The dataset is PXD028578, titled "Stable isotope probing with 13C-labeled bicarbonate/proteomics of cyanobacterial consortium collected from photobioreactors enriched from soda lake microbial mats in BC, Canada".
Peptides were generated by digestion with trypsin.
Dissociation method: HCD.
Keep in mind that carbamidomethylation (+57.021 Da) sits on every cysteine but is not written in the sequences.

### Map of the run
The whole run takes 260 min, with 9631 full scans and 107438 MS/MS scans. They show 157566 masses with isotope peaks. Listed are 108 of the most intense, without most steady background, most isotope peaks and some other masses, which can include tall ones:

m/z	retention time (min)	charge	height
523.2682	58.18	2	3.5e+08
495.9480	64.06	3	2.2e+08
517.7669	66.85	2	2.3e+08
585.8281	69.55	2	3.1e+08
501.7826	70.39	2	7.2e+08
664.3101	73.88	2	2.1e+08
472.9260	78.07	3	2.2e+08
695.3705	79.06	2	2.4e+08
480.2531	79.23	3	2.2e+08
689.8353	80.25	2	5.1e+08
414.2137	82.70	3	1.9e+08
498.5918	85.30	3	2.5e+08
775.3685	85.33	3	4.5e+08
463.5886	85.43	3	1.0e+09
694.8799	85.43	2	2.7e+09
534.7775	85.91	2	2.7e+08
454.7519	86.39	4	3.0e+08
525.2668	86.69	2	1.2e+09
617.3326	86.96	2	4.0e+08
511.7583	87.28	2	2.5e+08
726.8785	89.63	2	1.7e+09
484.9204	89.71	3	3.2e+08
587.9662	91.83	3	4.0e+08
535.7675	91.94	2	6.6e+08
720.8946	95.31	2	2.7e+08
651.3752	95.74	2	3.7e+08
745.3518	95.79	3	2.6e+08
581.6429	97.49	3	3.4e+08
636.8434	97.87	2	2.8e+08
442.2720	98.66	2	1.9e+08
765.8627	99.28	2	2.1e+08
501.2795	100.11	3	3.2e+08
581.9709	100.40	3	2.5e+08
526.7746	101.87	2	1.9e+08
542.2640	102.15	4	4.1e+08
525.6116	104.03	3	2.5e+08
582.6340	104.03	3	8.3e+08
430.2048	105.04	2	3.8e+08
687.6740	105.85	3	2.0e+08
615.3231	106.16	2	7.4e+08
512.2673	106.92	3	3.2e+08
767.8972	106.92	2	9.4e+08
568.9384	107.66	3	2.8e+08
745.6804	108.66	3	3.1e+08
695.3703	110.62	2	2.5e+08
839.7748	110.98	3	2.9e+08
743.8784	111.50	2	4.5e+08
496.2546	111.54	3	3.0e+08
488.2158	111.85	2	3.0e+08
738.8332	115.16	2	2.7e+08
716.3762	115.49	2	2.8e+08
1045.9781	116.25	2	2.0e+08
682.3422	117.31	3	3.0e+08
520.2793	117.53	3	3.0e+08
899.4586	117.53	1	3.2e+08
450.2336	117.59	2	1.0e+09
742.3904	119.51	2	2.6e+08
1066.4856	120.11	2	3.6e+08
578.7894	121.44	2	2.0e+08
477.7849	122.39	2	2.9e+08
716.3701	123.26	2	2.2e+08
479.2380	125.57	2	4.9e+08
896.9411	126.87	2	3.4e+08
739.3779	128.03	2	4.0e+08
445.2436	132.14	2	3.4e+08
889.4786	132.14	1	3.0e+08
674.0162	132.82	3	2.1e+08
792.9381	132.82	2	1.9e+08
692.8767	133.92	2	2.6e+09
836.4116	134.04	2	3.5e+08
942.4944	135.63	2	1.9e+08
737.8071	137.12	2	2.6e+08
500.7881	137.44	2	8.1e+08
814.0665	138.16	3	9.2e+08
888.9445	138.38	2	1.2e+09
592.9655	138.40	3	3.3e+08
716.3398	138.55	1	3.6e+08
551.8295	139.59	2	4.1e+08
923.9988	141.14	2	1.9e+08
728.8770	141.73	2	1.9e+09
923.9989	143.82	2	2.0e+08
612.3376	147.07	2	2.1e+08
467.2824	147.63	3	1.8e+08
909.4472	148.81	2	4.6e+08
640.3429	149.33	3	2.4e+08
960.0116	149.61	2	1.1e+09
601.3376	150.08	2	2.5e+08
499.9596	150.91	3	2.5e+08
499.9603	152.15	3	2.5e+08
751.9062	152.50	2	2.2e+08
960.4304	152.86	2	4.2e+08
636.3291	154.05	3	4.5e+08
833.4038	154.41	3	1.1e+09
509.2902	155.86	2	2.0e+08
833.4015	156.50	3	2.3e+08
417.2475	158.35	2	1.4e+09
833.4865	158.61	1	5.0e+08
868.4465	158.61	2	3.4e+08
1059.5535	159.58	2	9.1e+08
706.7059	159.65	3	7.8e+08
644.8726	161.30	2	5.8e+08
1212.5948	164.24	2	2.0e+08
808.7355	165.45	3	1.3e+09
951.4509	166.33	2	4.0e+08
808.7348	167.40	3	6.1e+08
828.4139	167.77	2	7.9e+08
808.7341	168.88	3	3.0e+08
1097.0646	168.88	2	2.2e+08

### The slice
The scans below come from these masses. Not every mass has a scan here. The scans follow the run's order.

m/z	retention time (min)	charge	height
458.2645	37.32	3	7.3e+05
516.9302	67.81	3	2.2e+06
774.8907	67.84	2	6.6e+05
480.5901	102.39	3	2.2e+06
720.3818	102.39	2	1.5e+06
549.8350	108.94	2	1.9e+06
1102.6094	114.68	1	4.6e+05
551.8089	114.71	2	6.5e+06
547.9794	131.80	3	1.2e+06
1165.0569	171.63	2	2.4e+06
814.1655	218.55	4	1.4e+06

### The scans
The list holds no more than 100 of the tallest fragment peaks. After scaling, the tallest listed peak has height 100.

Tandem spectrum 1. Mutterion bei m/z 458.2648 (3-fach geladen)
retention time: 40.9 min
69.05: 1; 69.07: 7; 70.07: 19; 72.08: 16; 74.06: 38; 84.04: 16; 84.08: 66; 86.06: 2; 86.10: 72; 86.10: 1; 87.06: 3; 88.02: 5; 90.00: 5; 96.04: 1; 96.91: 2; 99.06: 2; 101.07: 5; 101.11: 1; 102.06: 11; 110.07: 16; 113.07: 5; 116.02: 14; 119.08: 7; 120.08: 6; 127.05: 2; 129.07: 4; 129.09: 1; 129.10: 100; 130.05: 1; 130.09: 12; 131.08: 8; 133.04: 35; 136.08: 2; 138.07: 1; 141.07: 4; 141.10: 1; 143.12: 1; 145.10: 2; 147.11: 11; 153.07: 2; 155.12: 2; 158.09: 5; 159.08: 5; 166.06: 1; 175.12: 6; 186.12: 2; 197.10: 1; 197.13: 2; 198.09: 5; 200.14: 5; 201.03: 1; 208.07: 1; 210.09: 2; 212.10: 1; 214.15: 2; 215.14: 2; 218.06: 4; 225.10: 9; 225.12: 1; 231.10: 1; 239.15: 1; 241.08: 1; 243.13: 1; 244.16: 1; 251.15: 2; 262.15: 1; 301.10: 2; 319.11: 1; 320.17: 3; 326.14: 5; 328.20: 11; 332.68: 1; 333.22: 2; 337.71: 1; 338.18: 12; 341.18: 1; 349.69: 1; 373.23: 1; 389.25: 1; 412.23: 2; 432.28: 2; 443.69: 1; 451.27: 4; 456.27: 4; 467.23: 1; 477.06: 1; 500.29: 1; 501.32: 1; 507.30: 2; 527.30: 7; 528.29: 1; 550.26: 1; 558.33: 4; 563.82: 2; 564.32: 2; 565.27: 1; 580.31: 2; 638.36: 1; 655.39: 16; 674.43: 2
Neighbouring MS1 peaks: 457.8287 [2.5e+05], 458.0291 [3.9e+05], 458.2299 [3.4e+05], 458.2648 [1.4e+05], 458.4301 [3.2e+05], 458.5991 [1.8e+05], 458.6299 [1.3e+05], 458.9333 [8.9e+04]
Matched peaks: 147.11: y_1 +K, 74.06: y_1^2+, 333.22: y_3 +SV, 432.28: y_4 +V, 674.43: y_7 +GGK, 337.71: y_7^2+, 373.23: y_8^2+ +A, 129.10: y_1-H2O, 130.09: y_1-NH3, 239.15: b_2-H2O, 120.08: b_2-H2O^2+, 341.18: b_6-H2O^2+, 101.11: a_1, 72.08: immonium V, 84.04: immonium E-H2O, 84.08: immonium K-NH3, 86.10: immonium L/I, 101.07: immonium Q, 102.06: immonium E
Proposed peptide: KQIEEAGGKVSVK
Match probability: 0.75

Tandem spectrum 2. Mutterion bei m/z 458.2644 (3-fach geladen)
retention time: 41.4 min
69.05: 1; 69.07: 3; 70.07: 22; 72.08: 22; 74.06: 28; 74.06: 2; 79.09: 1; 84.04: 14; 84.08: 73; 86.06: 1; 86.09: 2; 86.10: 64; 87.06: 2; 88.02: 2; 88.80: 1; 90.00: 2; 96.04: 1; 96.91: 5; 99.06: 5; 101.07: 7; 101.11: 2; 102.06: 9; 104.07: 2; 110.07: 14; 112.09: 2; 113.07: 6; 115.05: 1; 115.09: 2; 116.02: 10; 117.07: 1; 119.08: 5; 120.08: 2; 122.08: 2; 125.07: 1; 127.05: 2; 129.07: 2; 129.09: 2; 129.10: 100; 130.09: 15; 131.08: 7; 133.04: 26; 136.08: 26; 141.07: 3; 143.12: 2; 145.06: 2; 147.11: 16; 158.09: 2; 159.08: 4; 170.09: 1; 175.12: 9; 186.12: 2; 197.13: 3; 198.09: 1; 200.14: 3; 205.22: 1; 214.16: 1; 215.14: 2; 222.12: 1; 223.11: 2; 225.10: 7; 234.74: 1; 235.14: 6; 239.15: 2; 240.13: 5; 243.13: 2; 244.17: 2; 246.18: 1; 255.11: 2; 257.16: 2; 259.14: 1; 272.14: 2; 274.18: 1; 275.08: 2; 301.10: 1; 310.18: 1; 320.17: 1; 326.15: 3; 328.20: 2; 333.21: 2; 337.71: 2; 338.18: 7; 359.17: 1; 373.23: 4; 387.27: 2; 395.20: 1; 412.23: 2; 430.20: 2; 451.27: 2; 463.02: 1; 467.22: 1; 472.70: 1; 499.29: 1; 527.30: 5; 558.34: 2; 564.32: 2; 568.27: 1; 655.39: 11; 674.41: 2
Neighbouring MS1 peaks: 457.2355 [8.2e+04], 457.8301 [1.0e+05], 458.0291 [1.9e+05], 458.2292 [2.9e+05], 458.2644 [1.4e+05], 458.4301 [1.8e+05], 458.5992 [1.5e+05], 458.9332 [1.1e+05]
Matched peaks: 147.11: y_1 +K, 74.06: y_1^2+, 246.18: y_2 +V, 333.21: y_3 +S, 674.41: y_7, 337.71: y_7^2+, 373.23: y_8^2+ +A, 257.16: b_2 +KQ, 499.29: b_4 +IE, 564.32: b_11^2+, 129.10: y_1-H2O, 130.09: y_1-NH3, 239.15: b_2-H2O, 240.13: b_2-NH3, 120.08: b_2-H2O^2+, 101.11: a_1, 72.08: immonium V, 84.04: immonium E-H2O, 84.08: immonium K-NH3, 86.10: immonium L/I, 101.07: immonium Q, 102.06: immonium E
Proposed peptide: KQIEEAGGKVSVK
Match probability: 0.99

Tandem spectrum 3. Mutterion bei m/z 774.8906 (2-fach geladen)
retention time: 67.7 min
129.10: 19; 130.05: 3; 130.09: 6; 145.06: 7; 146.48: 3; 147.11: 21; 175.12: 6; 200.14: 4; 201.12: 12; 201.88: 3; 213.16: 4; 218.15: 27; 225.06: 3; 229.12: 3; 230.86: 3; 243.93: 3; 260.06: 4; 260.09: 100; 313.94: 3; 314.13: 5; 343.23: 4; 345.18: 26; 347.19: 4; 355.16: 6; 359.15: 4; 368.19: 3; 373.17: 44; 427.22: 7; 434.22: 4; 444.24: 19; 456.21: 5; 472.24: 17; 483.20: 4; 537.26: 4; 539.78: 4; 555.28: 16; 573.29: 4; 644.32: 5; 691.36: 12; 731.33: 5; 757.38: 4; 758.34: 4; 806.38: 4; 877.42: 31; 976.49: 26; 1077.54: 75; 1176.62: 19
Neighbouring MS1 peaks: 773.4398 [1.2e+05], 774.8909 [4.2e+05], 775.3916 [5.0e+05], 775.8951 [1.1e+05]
Matched peaks: 147.11: y_1 +K, 218.15: y_2 +A, 347.19: y_3 +E, 434.22: y_4 +S, 691.36: y_6 +KE, 806.38: y_7 +D, 877.42: y_8 +A, 976.49: y_9 +V, 1077.54: y_10 +T, 1176.62: y_11 +V, 145.06: b_2 +SG, 260.09: b_3 +D, 373.17: b_4 +L, 472.24: b_5 +V, 573.29: b_6 +T, 129.10: y_1-H2O, 130.09: y_1-NH3, 200.14: y_2-H2O, 201.12: y_2-NH3, 355.16: b_4-H2O, 555.28: b_6-H2O, 345.18: a_4, 444.24: a_5, 213.16: internal LV, 229.12: internal DL
Proposed peptide: SGDLVTVADKESEAK
Match probability: 0.99

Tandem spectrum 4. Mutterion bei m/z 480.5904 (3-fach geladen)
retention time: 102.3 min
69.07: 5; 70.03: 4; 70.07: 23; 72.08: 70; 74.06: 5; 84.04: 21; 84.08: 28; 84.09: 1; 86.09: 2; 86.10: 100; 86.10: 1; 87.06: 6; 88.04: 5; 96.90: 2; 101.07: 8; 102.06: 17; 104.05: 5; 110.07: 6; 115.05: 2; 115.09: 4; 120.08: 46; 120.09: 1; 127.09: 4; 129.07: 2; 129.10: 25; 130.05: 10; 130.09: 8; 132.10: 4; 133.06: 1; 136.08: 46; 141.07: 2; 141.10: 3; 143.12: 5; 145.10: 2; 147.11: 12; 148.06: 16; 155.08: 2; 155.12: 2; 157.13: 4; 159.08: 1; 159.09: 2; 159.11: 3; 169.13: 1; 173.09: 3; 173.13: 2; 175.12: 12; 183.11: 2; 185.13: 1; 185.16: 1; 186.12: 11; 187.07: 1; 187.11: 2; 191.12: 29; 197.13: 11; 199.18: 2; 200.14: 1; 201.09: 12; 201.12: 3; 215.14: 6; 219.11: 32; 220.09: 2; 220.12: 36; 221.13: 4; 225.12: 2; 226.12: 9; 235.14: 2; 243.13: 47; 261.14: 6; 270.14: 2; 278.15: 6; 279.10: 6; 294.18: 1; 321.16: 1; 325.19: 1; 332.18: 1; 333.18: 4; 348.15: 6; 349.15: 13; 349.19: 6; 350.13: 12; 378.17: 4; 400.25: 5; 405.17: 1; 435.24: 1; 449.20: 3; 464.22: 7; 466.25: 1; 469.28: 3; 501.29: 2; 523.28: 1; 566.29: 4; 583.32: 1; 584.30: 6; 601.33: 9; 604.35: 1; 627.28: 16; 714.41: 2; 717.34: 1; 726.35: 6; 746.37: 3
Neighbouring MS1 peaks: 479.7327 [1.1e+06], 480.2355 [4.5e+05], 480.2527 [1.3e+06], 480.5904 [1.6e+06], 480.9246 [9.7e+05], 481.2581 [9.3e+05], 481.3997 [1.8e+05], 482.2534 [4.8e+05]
Matched peaks: 147.11: y_1 +K, 74.06: y_1^2+, 278.15: y_2 +M, 349.19: y_3 +A, 464.22: y_4 +D, 627.28: y_5 +Y, 726.35: y_6 +V, 400.25: b_4, 601.33: b_6 +SN, 714.41: b_7 +I, 129.10: y_1-H2O, 130.09: y_1-NH3, 469.28: b_5-H2O, 235.14: b_5-H2O^2+, 583.32: b_6-H2O, 584.30: b_6-NH3, 350.13: internal YDA, 378.17: internal VYD, 449.20: internal VYDA, 72.08: immonium V, 84.08: immonium K-NH3, 86.10: immonium L/I, 87.06: immonium N, 88.04: immonium D, 104.05: immonium M, 136.08: immonium Y
Proposed peptide: KSLASNIVYDAMK
Match probability: 0.99

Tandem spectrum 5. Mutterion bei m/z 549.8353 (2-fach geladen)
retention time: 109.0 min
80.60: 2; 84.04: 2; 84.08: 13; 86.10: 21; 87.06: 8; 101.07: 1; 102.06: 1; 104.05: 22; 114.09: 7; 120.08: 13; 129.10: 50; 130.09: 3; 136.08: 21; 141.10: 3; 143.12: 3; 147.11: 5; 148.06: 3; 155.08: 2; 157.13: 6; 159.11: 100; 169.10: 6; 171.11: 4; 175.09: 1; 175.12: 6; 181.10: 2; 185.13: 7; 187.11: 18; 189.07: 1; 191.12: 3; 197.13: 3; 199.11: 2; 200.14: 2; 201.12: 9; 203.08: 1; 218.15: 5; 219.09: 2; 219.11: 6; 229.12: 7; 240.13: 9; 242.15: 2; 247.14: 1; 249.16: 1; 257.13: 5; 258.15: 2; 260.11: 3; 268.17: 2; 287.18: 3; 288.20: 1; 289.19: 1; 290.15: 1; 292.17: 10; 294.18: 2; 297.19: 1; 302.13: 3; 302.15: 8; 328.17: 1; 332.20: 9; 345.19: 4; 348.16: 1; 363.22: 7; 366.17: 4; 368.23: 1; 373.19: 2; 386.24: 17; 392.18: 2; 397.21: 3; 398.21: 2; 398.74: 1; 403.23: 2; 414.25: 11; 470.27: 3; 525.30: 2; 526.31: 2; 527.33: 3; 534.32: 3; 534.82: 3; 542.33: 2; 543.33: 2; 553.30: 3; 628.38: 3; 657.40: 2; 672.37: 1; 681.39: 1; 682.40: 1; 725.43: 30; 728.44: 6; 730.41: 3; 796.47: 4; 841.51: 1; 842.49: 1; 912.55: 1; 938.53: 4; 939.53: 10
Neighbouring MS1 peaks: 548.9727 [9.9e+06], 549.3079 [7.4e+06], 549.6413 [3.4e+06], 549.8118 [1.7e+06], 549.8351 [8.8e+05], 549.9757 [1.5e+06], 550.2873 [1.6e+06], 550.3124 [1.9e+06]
Matched peaks: 175.12: y_1 +R, 288.20: y_2 +L, 657.40: y_5 +QQI, 728.44: y_6 +A, 912.55: y_8 +AI, 187.11: b_2 +VS, 258.15: b_3 +A, 169.10: b_2-H2O, 240.13: b_3-H2O, 553.30: b_6-NH3, 159.11: a_2, 84.04: immonium Q-NH3, 86.10: immonium L/I, 101.07: immonium Q
Proposed peptide: VSAIAQQILR
Match probability: 0.99
Further peaks fit a co-eluting peptide: LGMAPTIPAAR [z=2] - 171.11: b_2, 302.15: b_3, 373.19: b_4, 414.25: y_4, 527.33: y_5, 628.38: y_6, 725.43: y_7, 796.47: y_8

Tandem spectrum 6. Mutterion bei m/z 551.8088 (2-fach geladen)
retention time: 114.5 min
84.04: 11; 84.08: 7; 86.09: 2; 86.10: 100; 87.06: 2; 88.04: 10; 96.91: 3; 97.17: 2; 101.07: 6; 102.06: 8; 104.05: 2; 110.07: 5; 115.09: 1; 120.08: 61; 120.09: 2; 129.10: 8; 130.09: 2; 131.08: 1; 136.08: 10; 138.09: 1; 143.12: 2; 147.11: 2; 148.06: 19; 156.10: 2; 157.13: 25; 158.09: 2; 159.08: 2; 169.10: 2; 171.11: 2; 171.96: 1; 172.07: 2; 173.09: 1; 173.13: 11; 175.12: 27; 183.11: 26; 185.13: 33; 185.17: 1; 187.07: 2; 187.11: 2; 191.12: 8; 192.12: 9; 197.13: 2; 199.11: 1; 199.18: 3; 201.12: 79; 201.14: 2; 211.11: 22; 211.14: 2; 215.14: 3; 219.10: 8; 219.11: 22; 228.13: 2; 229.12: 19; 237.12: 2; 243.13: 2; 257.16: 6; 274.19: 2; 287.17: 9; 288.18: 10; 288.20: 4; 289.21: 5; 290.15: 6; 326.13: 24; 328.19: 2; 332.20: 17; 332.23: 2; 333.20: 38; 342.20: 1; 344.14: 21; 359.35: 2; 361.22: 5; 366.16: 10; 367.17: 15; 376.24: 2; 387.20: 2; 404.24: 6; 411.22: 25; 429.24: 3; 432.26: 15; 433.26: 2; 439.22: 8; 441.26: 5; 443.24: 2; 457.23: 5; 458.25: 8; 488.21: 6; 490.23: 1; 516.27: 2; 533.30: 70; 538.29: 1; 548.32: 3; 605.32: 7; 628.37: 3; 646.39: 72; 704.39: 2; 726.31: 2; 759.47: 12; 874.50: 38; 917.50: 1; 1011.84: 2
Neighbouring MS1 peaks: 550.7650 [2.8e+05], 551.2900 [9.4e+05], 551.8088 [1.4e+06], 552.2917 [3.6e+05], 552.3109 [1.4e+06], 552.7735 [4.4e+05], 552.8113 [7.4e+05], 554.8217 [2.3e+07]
Matched peaks: 175.12: y_1 +R, 274.19: y_2 +V, 361.22: y_3 +S, 432.26: y_4 +A, 533.30: y_5 +T, 646.39: y_6 +I, 759.47: y_7 +I, 874.50: y_8 +D, 229.12: b_2 +EV, 344.14: b_3 +D, 457.23: b_4 +I, 158.09: y_1-NH3, 257.16: y_2-NH3, 516.27: y_5-NH3, 628.37: y_6-H2O, 429.24: y_8-NH3^2+, 211.11: b_2-H2O, 326.13: b_3-H2O, 439.22: b_4-H2O, 102.06: a_1, 201.12: a_2, 131.08: internal AS-CO, 159.08: internal AS, 169.10: internal SV-H2O, 173.09: internal TA, 187.11: internal SV, 197.13: internal IT-H2O, 215.14: internal IT, 342.20: internal DII, 84.04: immonium E-H2O, 86.10: immonium L/I, 88.04: immonium D
Proposed peptide: EVDIITASVR
Match probability: 0.99

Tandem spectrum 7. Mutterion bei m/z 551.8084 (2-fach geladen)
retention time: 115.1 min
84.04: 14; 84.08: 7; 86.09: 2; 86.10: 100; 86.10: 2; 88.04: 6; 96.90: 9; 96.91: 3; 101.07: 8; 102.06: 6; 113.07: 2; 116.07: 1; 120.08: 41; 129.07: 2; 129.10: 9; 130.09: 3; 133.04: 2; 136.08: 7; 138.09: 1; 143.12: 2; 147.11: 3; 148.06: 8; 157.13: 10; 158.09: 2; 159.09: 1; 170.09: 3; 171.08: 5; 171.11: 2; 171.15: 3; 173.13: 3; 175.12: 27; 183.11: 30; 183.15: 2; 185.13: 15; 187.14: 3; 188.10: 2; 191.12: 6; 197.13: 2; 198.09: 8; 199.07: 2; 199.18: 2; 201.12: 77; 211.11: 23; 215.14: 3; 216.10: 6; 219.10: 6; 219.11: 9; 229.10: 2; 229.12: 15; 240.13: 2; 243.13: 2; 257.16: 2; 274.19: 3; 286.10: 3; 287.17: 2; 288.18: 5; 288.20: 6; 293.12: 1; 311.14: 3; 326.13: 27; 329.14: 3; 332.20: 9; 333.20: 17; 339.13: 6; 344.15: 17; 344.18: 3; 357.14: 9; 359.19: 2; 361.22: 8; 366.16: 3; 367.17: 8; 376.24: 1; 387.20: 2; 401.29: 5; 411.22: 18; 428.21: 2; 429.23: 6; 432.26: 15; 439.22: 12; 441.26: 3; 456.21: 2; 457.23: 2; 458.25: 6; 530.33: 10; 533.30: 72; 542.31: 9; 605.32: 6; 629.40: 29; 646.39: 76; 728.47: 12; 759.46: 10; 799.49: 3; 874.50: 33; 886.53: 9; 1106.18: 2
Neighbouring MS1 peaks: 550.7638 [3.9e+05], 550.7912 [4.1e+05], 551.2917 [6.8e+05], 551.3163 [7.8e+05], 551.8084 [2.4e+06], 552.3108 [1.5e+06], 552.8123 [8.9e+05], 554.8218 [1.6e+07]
Same precursor as scan 6. The peaks in common include that scan's y_1, y_2, y_3, y_4, y_5, y_6, y_7 and y_8.
Matched peaks: 175.12: y_1 +R, 274.19: y_2 +V, 361.22: y_3 +S, 432.26: y_4 +A, 533.30: y_5 +T, 646.39: y_6 +I, 759.46: y_7 +I, 874.50: y_8 +D, 229.12: b_2 +EV, 344.15: b_3 +D, 457.23: b_4 +I, 158.09: y_1-NH3, 257.16: y_2-NH3, 429.23: y_8-NH3^2+, 211.11: b_2-H2O, 326.13: b_3-H2O, 439.22: b_4-H2O, 102.06: a_1, 201.12: a_2, 187.14: internal IT-CO, 197.13: internal IT-H2O, 215.14: internal IT, 359.19: internal TASV, 84.04: immonium E-H2O, 86.10: immonium L/I, 88.04: immonium D
Proposed peptide: EVDIITASVR
Match probability: 0.99
Further peaks fit a co-eluting peptide: QSSAVVELLR [z=2] - 216.10: b_2, 288.20: y_2, 401.29: y_3, 530.33: y_4, 629.40: y_5, 728.47: y_6, 886.53: y_8

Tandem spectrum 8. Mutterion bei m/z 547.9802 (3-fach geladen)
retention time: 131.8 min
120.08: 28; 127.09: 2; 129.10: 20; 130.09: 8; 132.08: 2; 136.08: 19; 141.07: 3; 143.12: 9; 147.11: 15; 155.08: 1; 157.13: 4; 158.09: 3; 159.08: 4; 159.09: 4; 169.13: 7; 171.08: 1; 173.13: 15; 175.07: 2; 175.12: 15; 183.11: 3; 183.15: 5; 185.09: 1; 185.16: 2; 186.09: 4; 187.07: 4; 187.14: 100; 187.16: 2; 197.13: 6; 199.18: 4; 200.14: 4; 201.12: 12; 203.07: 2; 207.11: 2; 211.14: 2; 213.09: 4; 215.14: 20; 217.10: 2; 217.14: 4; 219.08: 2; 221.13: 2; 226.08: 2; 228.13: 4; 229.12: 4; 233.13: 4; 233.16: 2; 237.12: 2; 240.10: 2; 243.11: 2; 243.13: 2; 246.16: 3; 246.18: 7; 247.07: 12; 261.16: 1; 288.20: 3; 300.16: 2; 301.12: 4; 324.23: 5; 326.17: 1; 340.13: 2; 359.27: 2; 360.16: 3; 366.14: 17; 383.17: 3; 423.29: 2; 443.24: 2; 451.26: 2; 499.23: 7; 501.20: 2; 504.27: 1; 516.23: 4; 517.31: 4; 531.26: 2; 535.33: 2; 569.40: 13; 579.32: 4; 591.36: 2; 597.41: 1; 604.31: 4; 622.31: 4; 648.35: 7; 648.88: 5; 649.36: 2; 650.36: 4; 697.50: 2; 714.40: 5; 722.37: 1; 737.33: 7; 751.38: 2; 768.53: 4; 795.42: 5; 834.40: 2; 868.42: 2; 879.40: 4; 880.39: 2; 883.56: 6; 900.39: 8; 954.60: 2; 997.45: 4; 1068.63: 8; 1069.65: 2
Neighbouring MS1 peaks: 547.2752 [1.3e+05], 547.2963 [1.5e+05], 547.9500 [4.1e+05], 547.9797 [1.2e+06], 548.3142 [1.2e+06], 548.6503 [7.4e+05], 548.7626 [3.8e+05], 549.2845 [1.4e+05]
Matched peaks: 147.11: y_1 +K, 246.18: y_2 +V, 359.27: y_3 +L, 569.40: y_5 +PI, 697.50: y_6 +K, 768.53: y_7 +A, 883.56: y_8 +D, 954.60: y_9 +A, 1068.63: y_10 +N, 591.36: y_11^2+ +I, 648.88: y_12^2+ +D, 714.40: y_13^2+ +M, 215.14: b_2 +TL, 129.10: y_1-H2O, 130.09: y_1-NH3, 197.13: b_2-H2O, 187.14: a_2, 324.23: internal PIL, 360.16: internal LMD, 423.29: internal PILV
Proposed peptide: TLMDINADAKPILVK
Match probability: 0.99

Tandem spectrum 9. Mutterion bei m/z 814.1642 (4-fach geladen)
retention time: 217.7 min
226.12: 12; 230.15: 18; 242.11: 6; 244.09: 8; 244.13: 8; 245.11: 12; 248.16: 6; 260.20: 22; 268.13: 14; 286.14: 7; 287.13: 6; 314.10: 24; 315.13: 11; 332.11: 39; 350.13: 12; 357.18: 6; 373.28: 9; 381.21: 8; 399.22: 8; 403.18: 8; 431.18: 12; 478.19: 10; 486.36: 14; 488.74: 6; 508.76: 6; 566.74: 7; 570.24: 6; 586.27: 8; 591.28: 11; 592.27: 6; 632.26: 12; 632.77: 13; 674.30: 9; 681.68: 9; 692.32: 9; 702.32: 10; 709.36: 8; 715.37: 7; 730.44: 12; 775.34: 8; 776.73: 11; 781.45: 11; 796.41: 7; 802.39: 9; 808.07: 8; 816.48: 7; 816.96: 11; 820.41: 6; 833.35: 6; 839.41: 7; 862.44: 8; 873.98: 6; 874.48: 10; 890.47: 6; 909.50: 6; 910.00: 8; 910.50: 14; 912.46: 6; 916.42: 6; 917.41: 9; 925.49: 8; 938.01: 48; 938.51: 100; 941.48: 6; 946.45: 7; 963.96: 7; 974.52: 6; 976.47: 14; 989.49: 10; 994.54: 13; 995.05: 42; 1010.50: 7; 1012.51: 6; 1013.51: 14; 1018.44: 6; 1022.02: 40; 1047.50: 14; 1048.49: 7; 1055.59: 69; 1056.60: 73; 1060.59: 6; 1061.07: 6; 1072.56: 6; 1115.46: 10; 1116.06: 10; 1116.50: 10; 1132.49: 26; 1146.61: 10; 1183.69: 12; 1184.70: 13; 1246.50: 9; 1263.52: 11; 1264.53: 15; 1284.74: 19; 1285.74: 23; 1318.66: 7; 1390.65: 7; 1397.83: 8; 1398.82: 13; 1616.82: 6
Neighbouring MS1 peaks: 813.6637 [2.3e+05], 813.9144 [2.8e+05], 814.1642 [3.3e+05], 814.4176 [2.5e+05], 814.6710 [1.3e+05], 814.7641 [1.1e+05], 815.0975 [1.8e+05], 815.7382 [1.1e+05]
Matched peaks: 260.20: y_2 +LK, 373.28: y_3 +L, 486.36: y_4 +L, 730.44: y_6 +ED, 1061.07: y_19^2+, 1146.61: y_21^2+ +GN, 941.48: y_25^3+, 974.52: y_26^3+ +V, 332.11: b_3 +DTD, 431.18: b_4 +V, 674.30: b_6 +DK, 775.34: b_7 +T, 1018.44: b_9 +WG, 1132.49: b_10 +N, 566.74: b_10^2+, 314.10: b_3-H2O, 1115.46: b_10-NH3, 403.18: a_4
Proposed peptide: DTDVDKTWGNM[Oxidation]LGADAYLTKPVDEDLLLK selected as M+1
Match probability: 0.70
Alternative assignments: DTDVDKTWGNMLGADAYLTKP[Oxidation]VDEDLLLK selected as M+1 (prob. 0.20)

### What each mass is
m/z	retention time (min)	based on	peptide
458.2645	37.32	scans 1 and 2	KQIEEAGGKVSVK
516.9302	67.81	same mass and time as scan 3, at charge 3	SGDLVTVADKESEAK
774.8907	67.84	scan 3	SGDLVTVADKESEAK
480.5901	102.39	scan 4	KSLASNIVYDAMK
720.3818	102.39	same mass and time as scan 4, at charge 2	KSLASNIVYDAMK
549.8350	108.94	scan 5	VSAIAQQILR
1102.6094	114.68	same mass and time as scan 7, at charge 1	EVDIITASVR
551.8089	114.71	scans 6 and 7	EVDIITASVR
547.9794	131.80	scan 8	TLMDINADAKPILVK
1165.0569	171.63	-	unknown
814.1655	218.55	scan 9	DTDVDKTWGNM[Oxidation]LGADAYLTKPVDEDLLLK selected as M+1 (site uncertain)